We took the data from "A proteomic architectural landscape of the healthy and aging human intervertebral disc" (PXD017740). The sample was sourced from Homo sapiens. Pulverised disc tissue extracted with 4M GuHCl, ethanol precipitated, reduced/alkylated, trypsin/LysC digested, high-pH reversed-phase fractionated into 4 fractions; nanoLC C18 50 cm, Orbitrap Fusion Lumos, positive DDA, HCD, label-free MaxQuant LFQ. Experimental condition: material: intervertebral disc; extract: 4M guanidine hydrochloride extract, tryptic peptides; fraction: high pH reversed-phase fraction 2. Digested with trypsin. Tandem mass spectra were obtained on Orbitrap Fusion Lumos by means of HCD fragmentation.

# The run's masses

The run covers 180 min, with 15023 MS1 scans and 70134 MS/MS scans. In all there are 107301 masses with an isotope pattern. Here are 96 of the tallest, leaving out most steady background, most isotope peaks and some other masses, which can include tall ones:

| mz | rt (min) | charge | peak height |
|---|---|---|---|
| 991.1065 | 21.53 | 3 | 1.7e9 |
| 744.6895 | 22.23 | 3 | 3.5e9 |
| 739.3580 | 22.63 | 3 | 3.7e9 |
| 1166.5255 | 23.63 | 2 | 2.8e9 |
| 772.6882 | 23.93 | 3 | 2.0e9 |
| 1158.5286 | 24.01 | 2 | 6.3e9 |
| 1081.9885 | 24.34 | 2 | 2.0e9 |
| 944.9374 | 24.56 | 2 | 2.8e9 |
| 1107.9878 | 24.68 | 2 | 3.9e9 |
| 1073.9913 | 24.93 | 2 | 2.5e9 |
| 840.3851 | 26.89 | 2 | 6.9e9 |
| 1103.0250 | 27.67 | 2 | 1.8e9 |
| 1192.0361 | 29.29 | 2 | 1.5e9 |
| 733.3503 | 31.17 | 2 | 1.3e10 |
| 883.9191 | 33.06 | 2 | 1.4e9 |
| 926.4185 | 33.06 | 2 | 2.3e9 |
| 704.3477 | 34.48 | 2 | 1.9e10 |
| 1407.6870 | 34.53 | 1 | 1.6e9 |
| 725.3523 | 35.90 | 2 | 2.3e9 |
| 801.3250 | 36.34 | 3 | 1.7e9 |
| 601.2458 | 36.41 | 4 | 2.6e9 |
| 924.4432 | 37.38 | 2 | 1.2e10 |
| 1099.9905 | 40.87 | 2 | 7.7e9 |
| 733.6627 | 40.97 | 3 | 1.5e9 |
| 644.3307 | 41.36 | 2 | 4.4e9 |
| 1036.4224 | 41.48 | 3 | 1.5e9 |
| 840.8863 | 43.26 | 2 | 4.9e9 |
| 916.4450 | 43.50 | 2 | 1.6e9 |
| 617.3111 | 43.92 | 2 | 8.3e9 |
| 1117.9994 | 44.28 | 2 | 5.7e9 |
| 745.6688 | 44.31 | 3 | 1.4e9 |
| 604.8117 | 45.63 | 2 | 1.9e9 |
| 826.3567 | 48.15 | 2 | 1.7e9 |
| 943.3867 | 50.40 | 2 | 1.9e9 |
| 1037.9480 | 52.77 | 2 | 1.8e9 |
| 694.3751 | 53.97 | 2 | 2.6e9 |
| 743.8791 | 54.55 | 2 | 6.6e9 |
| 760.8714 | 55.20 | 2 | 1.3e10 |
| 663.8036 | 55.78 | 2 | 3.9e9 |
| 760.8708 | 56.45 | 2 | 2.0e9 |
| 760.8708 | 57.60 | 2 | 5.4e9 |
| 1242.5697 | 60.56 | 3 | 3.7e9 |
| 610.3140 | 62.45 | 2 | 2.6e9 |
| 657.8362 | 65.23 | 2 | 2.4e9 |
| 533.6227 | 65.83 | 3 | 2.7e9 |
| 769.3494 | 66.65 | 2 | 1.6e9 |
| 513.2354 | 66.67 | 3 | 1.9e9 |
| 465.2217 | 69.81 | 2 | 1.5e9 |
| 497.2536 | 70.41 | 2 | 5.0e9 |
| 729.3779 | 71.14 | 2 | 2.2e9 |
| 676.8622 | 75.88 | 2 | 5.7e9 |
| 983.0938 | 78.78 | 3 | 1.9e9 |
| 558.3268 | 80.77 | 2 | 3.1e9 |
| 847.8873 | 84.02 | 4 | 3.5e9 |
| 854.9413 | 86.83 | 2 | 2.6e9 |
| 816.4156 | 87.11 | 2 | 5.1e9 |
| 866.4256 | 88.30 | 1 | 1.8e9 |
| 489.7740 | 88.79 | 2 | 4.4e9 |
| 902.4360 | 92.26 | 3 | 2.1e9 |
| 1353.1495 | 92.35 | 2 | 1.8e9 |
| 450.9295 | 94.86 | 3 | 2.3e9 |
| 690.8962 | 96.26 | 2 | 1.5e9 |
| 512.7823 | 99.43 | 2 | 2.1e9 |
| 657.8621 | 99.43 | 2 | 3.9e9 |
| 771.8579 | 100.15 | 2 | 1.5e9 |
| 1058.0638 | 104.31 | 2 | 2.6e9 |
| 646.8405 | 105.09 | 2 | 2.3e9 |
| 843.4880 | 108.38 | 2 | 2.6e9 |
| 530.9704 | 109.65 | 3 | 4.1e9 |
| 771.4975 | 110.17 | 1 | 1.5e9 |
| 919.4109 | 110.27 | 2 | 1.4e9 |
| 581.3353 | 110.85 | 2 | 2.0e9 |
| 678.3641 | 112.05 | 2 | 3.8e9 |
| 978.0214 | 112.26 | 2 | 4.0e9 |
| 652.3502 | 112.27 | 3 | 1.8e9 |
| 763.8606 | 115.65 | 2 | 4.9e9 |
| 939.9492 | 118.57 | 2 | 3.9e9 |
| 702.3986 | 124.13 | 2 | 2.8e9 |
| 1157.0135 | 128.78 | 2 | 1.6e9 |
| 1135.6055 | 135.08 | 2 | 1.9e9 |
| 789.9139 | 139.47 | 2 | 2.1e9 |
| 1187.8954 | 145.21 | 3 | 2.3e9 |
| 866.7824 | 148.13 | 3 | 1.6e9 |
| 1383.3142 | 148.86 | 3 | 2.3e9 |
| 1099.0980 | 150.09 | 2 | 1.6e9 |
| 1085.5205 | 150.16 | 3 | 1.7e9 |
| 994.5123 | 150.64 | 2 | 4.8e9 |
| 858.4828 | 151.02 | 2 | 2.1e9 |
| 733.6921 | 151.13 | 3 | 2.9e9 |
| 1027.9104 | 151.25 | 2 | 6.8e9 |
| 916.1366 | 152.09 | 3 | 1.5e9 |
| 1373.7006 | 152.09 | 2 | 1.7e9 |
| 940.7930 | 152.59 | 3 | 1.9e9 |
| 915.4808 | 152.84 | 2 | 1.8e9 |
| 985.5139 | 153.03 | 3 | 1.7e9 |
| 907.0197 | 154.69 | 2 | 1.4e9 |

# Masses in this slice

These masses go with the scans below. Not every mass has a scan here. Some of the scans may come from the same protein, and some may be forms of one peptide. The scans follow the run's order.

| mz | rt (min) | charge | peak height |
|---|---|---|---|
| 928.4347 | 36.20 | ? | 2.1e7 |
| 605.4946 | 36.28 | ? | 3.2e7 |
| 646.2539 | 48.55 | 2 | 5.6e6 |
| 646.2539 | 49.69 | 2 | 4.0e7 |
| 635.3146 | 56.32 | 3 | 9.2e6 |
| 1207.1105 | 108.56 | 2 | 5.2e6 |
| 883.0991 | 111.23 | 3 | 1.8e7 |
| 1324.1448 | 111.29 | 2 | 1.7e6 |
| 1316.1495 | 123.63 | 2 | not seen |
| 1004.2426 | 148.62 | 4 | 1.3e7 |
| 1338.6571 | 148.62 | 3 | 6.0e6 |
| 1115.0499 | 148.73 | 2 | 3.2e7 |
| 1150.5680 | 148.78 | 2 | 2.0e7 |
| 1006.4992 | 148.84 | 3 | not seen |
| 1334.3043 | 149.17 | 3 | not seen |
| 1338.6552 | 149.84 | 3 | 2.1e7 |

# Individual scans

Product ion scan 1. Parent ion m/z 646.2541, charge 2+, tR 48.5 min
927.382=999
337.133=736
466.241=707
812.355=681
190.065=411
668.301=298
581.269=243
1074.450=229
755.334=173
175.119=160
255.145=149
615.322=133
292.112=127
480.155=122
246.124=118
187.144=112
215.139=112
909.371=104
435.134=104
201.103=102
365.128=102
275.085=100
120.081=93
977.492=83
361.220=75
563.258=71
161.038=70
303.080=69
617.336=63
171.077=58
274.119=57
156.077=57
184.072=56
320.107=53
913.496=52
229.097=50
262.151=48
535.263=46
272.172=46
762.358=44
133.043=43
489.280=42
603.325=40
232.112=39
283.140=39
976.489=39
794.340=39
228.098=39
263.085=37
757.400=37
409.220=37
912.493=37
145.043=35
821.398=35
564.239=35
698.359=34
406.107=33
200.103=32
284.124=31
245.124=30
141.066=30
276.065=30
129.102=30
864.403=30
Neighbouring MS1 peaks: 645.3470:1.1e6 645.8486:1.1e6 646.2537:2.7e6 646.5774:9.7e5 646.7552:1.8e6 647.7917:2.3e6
Interpretation: (cam)-C(cam)FDGSSDGFSR
Confidence: likely, 75%
Also possible: none close
Assigned peaks: y1 (175.119), y2 (262.151), y3 (409.220), y4 (466.241), y5 (581.269), y6 (668.301), y7 (755.334), y8 (812.355), y9 (927.382), y10 (1074.450), b2 (365.128), b3 (480.155), y2-NH3 (245.124), y5-H2O (563.258), y5-NH3 (564.239), y8-H2O (794.340), y9-H2O (909.371), a1 (190.065), a2 (337.133), F immonium (120.081), C(cam) immonium (133.043)

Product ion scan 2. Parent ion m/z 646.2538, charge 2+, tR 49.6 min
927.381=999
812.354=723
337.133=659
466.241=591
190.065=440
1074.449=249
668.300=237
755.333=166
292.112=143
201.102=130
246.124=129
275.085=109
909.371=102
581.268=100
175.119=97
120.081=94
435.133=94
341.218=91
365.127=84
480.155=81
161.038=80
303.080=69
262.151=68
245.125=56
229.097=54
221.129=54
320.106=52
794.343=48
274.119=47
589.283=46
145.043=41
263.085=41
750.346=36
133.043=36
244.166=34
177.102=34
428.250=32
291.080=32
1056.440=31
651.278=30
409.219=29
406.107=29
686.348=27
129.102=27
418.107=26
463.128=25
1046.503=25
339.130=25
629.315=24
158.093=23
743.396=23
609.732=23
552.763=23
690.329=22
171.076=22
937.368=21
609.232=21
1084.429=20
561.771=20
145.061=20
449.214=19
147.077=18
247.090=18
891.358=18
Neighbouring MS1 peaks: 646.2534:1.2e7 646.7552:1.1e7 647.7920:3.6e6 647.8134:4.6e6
Interpretation: (cam)-C(cam)FDGSSDGFSR
Confidence: likely, 75%
Also possible: none close
Assigned peaks: y1 (175.119), y2 (262.151), y3 (409.219), y4 (466.241), y5 (581.268), y6 (668.300), y7 (755.333), y8 (812.354), y9 (927.381), y10 (1074.449), b2 (365.127), b3 (480.155), y1-NH3 (158.093), y2-NH3 (245.125), y4-NH3 (449.214), y6-NH3 (651.278), y8-H2O (794.343), y9-H2O (909.371), y10-H2O (1056.440), a1 (190.065), a2 (337.133), internal-GS (145.061), F immonium (120.081), C(cam) immonium (133.043)

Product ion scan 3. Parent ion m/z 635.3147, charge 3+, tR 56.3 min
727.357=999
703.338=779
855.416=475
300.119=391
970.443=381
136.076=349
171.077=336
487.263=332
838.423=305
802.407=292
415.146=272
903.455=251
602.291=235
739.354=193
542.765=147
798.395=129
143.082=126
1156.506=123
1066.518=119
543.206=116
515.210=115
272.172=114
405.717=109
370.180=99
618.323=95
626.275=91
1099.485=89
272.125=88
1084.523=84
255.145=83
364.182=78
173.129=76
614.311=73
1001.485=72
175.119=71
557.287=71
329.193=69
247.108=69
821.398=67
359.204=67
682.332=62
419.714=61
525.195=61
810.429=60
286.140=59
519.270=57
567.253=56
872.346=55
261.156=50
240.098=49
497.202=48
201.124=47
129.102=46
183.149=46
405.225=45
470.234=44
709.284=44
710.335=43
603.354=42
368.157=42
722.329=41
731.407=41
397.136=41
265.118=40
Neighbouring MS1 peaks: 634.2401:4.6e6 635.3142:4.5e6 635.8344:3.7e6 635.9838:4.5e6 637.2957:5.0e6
Interpretation: PLGHNYGVYTVTDQSPR
Confidence: near certain, 99%
Also possible: none close
Assigned peaks: y1 (175.119), y2 (272.172), y3 (359.204), y4 (487.263), y5 (602.291), y6 (703.338), y7 (802.407), y8 (903.455), y9 (1066.518), b4 (405.225), b5 (519.270), b6 (682.332), b7 (739.354), b7²⁺ (370.180), b8 (838.423), b8²⁺ (419.714), b9 (1001.485), y2-NH3 (255.145), y4-NH3 (470.234), b7-NH3 (722.329), b8-NH3 (821.398), b10-H2O (1084.523), b10-H2O²⁺ (542.765), a2 (183.149), a8 (810.429), internal-TV-CO (173.129), internal-TV (201.124), internal-YT-H2O (247.108), internal-YT (265.118), Y immonium (136.076)

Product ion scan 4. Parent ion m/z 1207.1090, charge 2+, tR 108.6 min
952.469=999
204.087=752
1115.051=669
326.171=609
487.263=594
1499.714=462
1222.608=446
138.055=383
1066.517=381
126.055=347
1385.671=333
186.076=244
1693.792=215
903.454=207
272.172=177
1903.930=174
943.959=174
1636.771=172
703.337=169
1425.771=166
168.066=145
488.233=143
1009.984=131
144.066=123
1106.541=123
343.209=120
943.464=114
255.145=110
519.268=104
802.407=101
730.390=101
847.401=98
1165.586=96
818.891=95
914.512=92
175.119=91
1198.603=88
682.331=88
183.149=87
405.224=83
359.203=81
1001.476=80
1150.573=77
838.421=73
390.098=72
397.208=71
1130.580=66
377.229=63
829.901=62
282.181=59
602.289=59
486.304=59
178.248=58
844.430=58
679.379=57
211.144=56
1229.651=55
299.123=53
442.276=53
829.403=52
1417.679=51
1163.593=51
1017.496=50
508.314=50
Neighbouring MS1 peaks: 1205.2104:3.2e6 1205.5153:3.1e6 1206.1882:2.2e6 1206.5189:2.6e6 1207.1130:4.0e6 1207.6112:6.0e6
Compared with scan 3, this peptide measures about 509.28 Da heavier. The peaks in common include that scan's y2, y3, y4, y5, y6, y7, y8 and y9. Moved by the same mass: that scan's b4 to 914.512 (b9 here).
Interpretation: LAPLDPLGHNYGVYTVTDQSPR
Confidence: near certain, 99%
Also possible: none close
Assigned peaks: y1 (175.119), y2 (272.172), y3 (359.203), y4 (487.263), y5 (602.289), y6 (703.337), y7 (802.407), y8 (903.454), y9 (1066.517), y10 (1165.586), y11 (1222.608), y12 (1385.671), y13 (1499.714), y14 (1636.771), y14²⁺ (818.891), y15 (1693.792), y15²⁺ (847.401), y17 (1903.930), y17²⁺ (952.469), y18²⁺ (1009.984), y20²⁺ (1115.051), y21²⁺ (1150.573), b3 (282.181), b9 (914.512), y2-NH3 (255.145), y17-H2O²⁺ (943.464), y17-NH3²⁺ (943.959), y18-NH3²⁺ (1001.476), y20-NH3²⁺ (1106.541), prec-NH3²⁺ (1198.603), internal-PL-CO (183.149), internal-PL (211.144), internal-PLD (326.171), internal-APLD (397.208), internal-PLGH (405.224), internal-PLGHN (519.268), internal-PLGHNY (682.331)

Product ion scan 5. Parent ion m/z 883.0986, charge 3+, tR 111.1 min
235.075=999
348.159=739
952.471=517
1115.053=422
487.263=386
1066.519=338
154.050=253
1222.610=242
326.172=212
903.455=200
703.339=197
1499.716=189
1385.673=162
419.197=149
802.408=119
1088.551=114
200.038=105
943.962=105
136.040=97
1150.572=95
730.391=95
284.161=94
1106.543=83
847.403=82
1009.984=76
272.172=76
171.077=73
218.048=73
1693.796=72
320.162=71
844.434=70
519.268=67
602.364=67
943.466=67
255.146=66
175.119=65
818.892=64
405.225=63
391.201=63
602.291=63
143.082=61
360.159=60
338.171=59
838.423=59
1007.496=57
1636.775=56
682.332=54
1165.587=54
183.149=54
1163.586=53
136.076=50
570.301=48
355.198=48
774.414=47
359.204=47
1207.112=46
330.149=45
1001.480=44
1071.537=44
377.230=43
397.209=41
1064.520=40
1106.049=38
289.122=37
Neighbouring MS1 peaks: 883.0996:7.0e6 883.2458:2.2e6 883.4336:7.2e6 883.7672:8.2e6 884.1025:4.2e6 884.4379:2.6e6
Relative to scan 4, the neutral mass is about 234.07 Da heavier. Recurring here: that scan's y14, y14²⁺, y15, y15²⁺, y17²⁺, y18²⁺, y20²⁺ and y21²⁺.
Interpretation: SM(ox)LAPLDPLGHNYGVYTVTDQSPR
Confidence: near certain, 99%
Also possible: none close
Assigned peaks: y1 (175.119), y2 (272.172), y3 (359.204), y4 (487.263), y5 (602.291), y6 (703.339), y7 (802.408), y8 (903.455), y9 (1066.519), y10 (1165.587), y11 (1222.610), y12 (1385.673), y13 (1499.716), y14 (1636.775), y14²⁺ (818.892), y15 (1693.796), y15²⁺ (847.403), y17²⁺ (952.471), y18²⁺ (1009.984), y20²⁺ (1115.053), y21²⁺ (1150.572), y22²⁺ (1207.112), b2 (235.075), b3 (348.159), b4 (419.197), y2-NH3 (255.146), y17-H2O²⁺ (943.466), y17-NH3²⁺ (943.962), y20-H2O²⁺ (1106.049), y20-NH3²⁺ (1106.543), b2-CH4SO (171.077), b3-CH4SO (284.161), b3-H2O (330.149), b4-CH4SO (355.198), a3 (320.162), a4 (391.201), internal-PLD (326.172), internal-APLD (397.209), internal-PLGH (405.225), internal-PLGHN (519.268), internal-PLGHNY (682.332), Y immonium (136.076)

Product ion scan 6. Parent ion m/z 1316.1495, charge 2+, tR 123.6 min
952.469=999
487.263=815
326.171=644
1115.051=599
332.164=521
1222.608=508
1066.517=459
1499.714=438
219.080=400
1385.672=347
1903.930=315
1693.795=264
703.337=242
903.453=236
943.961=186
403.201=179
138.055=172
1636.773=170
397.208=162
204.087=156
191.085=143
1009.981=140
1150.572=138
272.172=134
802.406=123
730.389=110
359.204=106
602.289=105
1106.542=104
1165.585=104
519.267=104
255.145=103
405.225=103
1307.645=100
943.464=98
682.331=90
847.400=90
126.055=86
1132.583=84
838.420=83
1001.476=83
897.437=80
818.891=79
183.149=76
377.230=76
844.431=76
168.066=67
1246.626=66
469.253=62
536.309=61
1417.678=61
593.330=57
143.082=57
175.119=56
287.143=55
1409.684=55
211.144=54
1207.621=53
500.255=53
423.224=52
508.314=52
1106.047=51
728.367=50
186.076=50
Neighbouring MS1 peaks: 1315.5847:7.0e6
Against scan 5, the neutral mass is about 15.99 Da lighter. Shared peaks include that scan's y14, y14²⁺, y15, y15²⁺, y17²⁺, y18²⁺, y20²⁺ and y21²⁺. Moved by the same mass: that scan's b2 to 219.080, b3 to 332.164, b4 to 403.201.
Interpretation: SMLAPLDPLGHNYGVYTVTDQSPR
Confidence: near certain, 99%
Also possible: none close
Assigned peaks: y1 (175.119), y2 (272.172), y3 (359.204), y4 (487.263), y5 (602.289), y6 (703.337), y7 (802.406), y8 (903.453), y9 (1066.517), y10 (1165.585), y11 (1222.608), y12 (1385.672), y13 (1499.714), y14 (1636.773), y14²⁺ (818.891), y15 (1693.795), y15²⁺ (847.400), y17 (1903.930), y17²⁺ (952.469), y18²⁺ (1009.981), y20²⁺ (1115.051), y21²⁺ (1150.572), b2 (219.080), b3 (332.164), b4 (403.201), b5 (500.255), b7 (728.367), b11 (1132.583), b12 (1246.626), b13 (1409.684), y2-NH3 (255.145), y4-H2O (469.253), y17-H2O²⁺ (943.464), y17-NH3²⁺ (943.961), y18-NH3²⁺ (1001.476), y20-H2O²⁺ (1106.047), y20-NH3²⁺ (1106.542), a2 (191.085), prec-NH3²⁺ (1307.645), internal-PL-CO (183.149), internal-PL (211.144), internal-PLD (326.171), internal-APLD (397.208), internal-PLGH (405.225), internal-PLDP (423.224), internal-PLGHN (519.267), internal-PLDPL (536.309), internal-PLDPLG (593.330), internal-PLGHNY (682.331)

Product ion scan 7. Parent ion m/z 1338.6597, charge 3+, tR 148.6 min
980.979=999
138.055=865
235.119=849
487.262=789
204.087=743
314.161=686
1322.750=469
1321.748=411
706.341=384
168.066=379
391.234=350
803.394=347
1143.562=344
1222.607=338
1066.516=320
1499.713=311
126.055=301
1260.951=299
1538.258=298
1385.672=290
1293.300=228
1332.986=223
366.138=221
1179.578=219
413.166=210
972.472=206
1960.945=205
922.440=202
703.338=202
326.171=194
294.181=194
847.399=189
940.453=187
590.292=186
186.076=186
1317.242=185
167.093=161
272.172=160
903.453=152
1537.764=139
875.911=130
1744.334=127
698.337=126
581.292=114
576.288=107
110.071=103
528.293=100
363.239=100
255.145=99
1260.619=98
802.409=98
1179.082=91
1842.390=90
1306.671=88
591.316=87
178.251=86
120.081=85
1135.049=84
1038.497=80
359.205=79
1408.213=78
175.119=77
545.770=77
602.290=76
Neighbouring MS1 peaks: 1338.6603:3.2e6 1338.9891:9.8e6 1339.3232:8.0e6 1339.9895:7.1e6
Against scan 6, the neutral mass is about 1382.67 Da heavier. The peaks in common include that scan's y5, y6, y7, y8, y9, y11, y12 and y13.
Interpretation: HPPPVPAEDPAAFSMLAPLDPLGH(cam)NYGVYTVTDQSPR
Confidence: very likely, 90%
Also possible: none close
Assigned peaks: y1 (175.119), y2 (272.172), y3 (359.205), y4 (487.262), y5 (602.290), y6 (703.338), y7 (802.409), y8 (903.453), y9 (1066.516), y11 (1222.607), y12 (1385.672), y13 (1499.713), y14²⁺ (847.399), y15²⁺ (875.911), y17 (1960.945), y17²⁺ (980.979), y18²⁺ (1038.497), y20²⁺ (1143.562), y21²⁺ (1179.082), y28²⁺ (1537.764), y35³⁺ (1260.619), b2 (235.119), b5 (528.293), b9 (940.453), b12 (1179.578), b12²⁺ (590.292), y2-NH3 (255.145), y17-NH3²⁺ (972.472), y20-NH3²⁺ (1135.049), b3-H2O (314.161), b9-H2O (922.440), b11-H2O²⁺ (545.770), b12-H2O²⁺ (581.292), b14-H2O²⁺ (698.337), prec-NH3³⁺ (1332.986), internal-PPV (294.181), internal-PLD (326.171), internal-PPPV (391.234), internal-PAED (413.166), internal-PLGH(cam)N (576.288), internal-PPVPAE (591.316), H immonium (110.071), F immonium (120.081), y35³⁺ iso1 (1260.951), y28²⁺ iso1 (1538.258)

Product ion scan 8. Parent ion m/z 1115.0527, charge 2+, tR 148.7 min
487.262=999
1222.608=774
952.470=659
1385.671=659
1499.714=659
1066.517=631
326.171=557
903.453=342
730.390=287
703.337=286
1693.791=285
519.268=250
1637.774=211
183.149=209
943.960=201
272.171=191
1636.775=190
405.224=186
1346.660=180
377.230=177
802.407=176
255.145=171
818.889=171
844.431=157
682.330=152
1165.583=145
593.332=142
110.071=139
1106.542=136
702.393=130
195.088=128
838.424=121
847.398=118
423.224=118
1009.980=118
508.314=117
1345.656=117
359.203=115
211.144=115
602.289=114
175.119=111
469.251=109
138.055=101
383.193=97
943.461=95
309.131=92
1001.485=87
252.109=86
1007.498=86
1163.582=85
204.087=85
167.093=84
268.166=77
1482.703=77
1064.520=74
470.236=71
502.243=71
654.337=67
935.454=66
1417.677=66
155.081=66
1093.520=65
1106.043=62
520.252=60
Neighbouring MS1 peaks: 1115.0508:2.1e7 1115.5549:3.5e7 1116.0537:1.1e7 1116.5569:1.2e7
Compared with scan 4, the neutral mass is about 184.11 Da lighter. Shared peaks include that scan's y12, y13, y14, y14²⁺, y15, y15²⁺, y17²⁺ and y18²⁺. Moved by the same mass: scan 4's b9 to 730.390 (b7 here).
Interpretation: PLDPLGHNYGVYTVTDQSPR
Confidence: near certain, 99%
Also possible: none close
Assigned peaks: y1 (175.119), y2 (272.171), y3 (359.203), y4 (487.262), y5 (602.289), y6 (703.337), y7 (802.407), y8 (903.453), y9 (1066.517), y10 (1165.583), y11 (1222.608), y12 (1385.671), y13 (1499.714), y14 (1636.775), y14²⁺ (818.889), y15 (1693.791), y15²⁺ (847.398), y17²⁺ (952.470), y18²⁺ (1009.980), b2 (211.144), b3 (326.171), b4 (423.224), b6 (593.332), b7 (730.390), b8 (844.431), b9 (1007.498), b10 (1064.520), b11 (1163.582), y2-NH3 (255.145), y4-H2O (469.251), y4-NH3 (470.236), y17-H2O²⁺ (943.461), y17-NH3²⁺ (943.960), a2 (183.149), a7 (702.393), prec-H2O²⁺ (1106.043), prec-NH3²⁺ (1106.542), internal-GH-CO (167.093), internal-GH (195.088), internal-HN (252.109), internal-PLG (268.166), internal-GHN (309.131), internal-DPLG (383.193), internal-PLGH (405.224), internal-PLGHN (519.268), internal-PLGHNY (682.330), H immonium (110.071), y14 iso1 (1637.774)

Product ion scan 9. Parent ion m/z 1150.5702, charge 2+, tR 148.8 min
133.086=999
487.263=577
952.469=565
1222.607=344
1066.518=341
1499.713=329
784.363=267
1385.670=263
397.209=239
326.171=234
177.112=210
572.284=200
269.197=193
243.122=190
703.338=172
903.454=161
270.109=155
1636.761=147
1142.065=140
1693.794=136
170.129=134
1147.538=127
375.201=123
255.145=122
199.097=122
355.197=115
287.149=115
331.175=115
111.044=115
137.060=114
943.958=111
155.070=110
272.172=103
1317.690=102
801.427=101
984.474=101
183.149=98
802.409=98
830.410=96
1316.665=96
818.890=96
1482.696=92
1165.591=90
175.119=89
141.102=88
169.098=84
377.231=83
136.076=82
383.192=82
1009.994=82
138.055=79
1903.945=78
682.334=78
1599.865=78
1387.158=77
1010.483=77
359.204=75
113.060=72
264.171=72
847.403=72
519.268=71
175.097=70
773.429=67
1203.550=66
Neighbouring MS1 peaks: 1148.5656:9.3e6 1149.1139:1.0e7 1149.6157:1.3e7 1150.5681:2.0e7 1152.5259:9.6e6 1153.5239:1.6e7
Against scan 8, the neutral mass is about 71.04 Da heavier. Recurring here: scan 8's y11, y12, y13, y14, y14²⁺, y15, y15²⁺ and y17²⁺. Shifted by that mass: that scan's b3 to 397.209 (b4 here), b7 to 801.427 (b8 here).
Interpretation: APLDPLGHNYGVYTVTDQSPR
Confidence: near certain, 99%
Also possible: none close
Assigned peaks: y1 (175.119), y2 (272.172), y3 (359.204), y4 (487.263), y6 (703.338), y7 (802.409), y8 (903.454), y9 (1066.518), y10 (1165.591), y11 (1222.607), y12 (1385.670), y13 (1499.713), y14 (1636.761), y14²⁺ (818.890), y15 (1693.794), y15²⁺ (847.403), y17 (1903.945), y17²⁺ (952.469), b2 (169.098), b4 (397.209), b8 (801.427), y2-NH3 (255.145), y13-NH3 (1482.696), y17-NH3²⁺ (943.958), b3-H2O (264.171), a2 (141.102), a8 (773.429), prec-NH3²⁺ (1142.065), internal-PLD (326.171), internal-DPLG (383.192), internal-PLGHN (519.268), internal-PLGHNY (682.334), Y immonium (136.076)

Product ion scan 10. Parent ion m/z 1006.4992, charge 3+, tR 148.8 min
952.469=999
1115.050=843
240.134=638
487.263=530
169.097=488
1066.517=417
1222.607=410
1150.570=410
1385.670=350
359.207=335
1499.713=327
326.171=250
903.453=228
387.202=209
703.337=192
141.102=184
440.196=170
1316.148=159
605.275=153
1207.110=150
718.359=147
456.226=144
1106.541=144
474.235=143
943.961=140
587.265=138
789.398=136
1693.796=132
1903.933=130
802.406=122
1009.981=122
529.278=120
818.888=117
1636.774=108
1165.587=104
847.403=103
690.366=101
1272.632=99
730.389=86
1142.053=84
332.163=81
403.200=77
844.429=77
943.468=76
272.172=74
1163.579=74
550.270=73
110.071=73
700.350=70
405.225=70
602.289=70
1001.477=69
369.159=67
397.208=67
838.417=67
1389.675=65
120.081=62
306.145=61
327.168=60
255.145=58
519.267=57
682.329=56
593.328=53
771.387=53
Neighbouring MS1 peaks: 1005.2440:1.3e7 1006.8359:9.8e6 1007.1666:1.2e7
Against scan 6, this peptide measures about 386.19 Da heavier. The peaks in common include scan 6's y14²⁺, y15, y15²⁺, y17, y17²⁺, y18²⁺, y20²⁺ and y21²⁺. Shifted by that mass: that scan's b2 to 605.275 (b6 here), b3 to 718.359 (b7 here), b4 to 789.398 (b8 here).
Interpretation: PAAFSMLAPLDPLGHNYGVYTVTDQSPR
Confidence: near certain, 99%
Also possible: none close
Assigned peaks: y2 (272.172), y3 (359.207), y4 (487.263), y5 (602.289), y6 (703.337), y7 (802.406), y8 (903.453), y9 (1066.517), y10 (1165.587), y11 (1222.607), y12 (1385.670), y13 (1499.713), y14 (1636.774), y14²⁺ (818.888), y15 (1693.796), y15²⁺ (847.403), y17 (1903.933), y17²⁺ (952.469), y18²⁺ (1009.981), y20²⁺ (1115.050), y21²⁺ (1150.570), y22²⁺ (1207.110), y23²⁺ (1272.632), y24²⁺ (1316.148), y25²⁺ (1389.675), b2 (169.097), b3 (240.134), b4 (387.202), b5 (474.235), b6 (605.275), b7 (718.359), b8 (789.398), y2-NH3 (255.145), y17-H2O²⁺ (943.468), y17-NH3²⁺ (943.961), y18-NH3²⁺ (1001.477), y20-NH3²⁺ (1106.541), y21-NH3²⁺ (1142.053), b5-H2O (456.226), b6-H2O (587.265), b7-H2O (700.350), b8-H2O (771.387), a2 (141.102), a7 (690.366), internal-AFS (306.145), internal-PLD (326.171), internal-SML (332.163), internal-APLD (397.208), internal-SMLA (403.200), internal-PLGH (405.225), internal-PLGHN (519.267), internal-PLDPLG (593.328), internal-PLGHNY (682.329), H immonium (110.071), F immonium (120.081)

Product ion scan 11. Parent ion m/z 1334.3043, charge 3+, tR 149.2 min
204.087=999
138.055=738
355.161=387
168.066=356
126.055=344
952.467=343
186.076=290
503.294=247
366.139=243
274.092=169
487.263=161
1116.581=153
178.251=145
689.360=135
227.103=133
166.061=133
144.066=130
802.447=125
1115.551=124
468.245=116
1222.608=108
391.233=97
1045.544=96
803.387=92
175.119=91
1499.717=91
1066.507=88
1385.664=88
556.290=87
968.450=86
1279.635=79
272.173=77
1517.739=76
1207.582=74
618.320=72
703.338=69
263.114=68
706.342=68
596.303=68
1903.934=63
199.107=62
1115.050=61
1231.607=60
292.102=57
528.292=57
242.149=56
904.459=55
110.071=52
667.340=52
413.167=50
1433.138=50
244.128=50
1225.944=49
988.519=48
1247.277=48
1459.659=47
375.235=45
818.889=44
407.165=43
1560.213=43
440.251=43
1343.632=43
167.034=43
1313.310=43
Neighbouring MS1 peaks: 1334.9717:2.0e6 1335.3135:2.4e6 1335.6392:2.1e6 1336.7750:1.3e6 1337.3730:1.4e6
Interpretation: (fo)-HPPPVPAEDPAAFSM(ox)LAPLDPLGHNYGVYTVTDQSPR
Confidence: long shot, 35%
Also possible: none close
Assigned peaks: y1 (175.119), y2 (272.173), y4 (487.263), y6 (703.338), y9 (1066.507), y11 (1222.608), y12 (1385.664), y13 (1499.717), y14²⁺ (818.889), y17 (1903.934), y17²⁺ (952.467), y20²⁺ (1115.050), b1 (166.061), b2 (263.114), b5 (556.290), b9 (968.450), b12 (1207.582), a5 (528.292), internal-DPAA (355.161), internal-PPPV (391.233), internal-PAED (413.167), H immonium (110.071), y20²⁺ iso1 (1115.551)

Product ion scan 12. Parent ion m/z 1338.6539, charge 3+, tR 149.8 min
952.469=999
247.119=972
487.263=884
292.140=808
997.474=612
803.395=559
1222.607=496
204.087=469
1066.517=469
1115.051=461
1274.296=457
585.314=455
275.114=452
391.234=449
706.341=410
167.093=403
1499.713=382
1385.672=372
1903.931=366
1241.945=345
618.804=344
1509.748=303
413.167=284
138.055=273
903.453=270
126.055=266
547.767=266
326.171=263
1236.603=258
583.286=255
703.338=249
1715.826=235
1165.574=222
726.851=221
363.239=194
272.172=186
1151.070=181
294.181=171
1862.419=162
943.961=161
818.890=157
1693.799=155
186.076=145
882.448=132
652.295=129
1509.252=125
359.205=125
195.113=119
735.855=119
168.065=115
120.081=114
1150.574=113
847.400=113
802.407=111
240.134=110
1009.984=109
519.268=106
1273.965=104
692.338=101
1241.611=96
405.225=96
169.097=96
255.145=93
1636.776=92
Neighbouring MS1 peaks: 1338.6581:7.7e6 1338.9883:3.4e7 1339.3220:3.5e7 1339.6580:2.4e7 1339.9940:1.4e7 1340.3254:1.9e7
Same precursor as scan 7. A modification may sit on another residue here, which would move the fragments between the two sites. The peaks in common include scan 7's y4, y6, y7, y8, y9, y11, y12 and y13.
Interpretation: H(cam)PPPVPAEDPAAFSMLAPLDPLGHNYGVYTVTDQSPR
Confidence: toss-up, 60%
Also possible: (cam)-HPPPVPAEDPAAFSMLAPLDPLGHNYGVYTVTDQSPR, long shot, 10%
Assigned peaks under the best match: y2 (272.172), y3 (359.205), y4 (487.263), y6 (703.338), y7 (802.407), y8 (903.453), y9 (1066.517), y11 (1222.607), y12 (1385.672), y13 (1499.713), y14 (1636.776), y14²⁺ (818.890), y15 (1693.799), y15²⁺ (847.400), y17 (1903.931), y17²⁺ (952.469), y18²⁺ (1009.984), y20²⁺ (1115.051), y21²⁺ (1150.574), y28²⁺ (1509.252), y35³⁺ (1241.611), y36³⁺ (1273.965), b2 (292.140), b5 (585.314), b8 (882.448), b9 (997.474), b10²⁺ (547.767), b11 (1165.574), b11²⁺ (583.286), b12 (1236.603), b12²⁺ (618.804), b13²⁺ (692.338), b14²⁺ (735.855), y2-NH3 (255.145), y17-NH3²⁺ (943.961), b14-H2O²⁺ (726.851), a1 (167.093), internal-PA (169.097), internal-PP (195.113), internal-PAA (240.134), internal-PPV (294.181), internal-PLD (326.171), internal-PPPV (391.234), internal-PLGH (405.225), internal-PAED (413.167), internal-PLGHN (519.268), F immonium (120.081), y21²⁺ iso1 (1151.070), y35³⁺ iso1 (1241.945), y28²⁺ iso1 (1509.748)

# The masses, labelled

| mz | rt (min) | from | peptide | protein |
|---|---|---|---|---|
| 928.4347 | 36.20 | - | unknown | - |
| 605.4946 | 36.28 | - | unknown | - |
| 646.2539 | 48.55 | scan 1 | (cam)-C(cam)FDGSSDGFSR (uncertain) | CILP2, if the peptide is right |
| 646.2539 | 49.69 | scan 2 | (cam)-C(cam)FDGSSDGFSR (uncertain) | CILP2, if the peptide is right |
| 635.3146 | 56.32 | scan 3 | PLGHNYGVYTVTDQSPR | CILP2 |
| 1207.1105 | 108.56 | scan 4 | LAPLDPLGHNYGVYTVTDQSPR | CILP2 |
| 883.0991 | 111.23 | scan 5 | SM(ox)LAPLDPLGHNYGVYTVTDQSPR | CILP2 |
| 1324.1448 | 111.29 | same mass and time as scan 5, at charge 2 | SM(ox)LAPLDPLGHNYGVYTVTDQSPR | CILP2 |
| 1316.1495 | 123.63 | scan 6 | SMLAPLDPLGHNYGVYTVTDQSPR | CILP2 |
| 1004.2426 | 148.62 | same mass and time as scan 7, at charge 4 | HPPPVPAEDPAAFSMLAPLDPLGH(cam)NYGVYTVTDQSPR | CILP2 |
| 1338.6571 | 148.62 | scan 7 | HPPPVPAEDPAAFSMLAPLDPLGH(cam)NYGVYTVTDQSPR | CILP2 |
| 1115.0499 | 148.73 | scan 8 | PLDPLGHNYGVYTVTDQSPR | CILP2 |
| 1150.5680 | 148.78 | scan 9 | APLDPLGHNYGVYTVTDQSPR | CILP2 |
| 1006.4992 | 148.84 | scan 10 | PAAFSMLAPLDPLGHNYGVYTVTDQSPR | CILP2 |
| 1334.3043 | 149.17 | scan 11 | (fo)-HPPPVPAEDPAAFSM(ox)LAPLDPLGHNYGVYTVTDQSPR (only a guess) | CILP2, if the peptide is right |
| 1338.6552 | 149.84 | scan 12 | H(cam)PPPVPAEDPAAFSMLAPLDPLGHNYGVYTVTDQSPR (uncertain) | CILP2, if the peptide is right |

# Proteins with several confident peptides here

- Scans 3, 4, 5, 6, 7, 8, 9 and 10: 7 peptides of Cartilage intermediate layer protein 2 (CILP2, Q8IUL8). These scans cover residues 1034-1070 of its 1156 residues. Scans 1, 2, 11 and 12 may belong here too.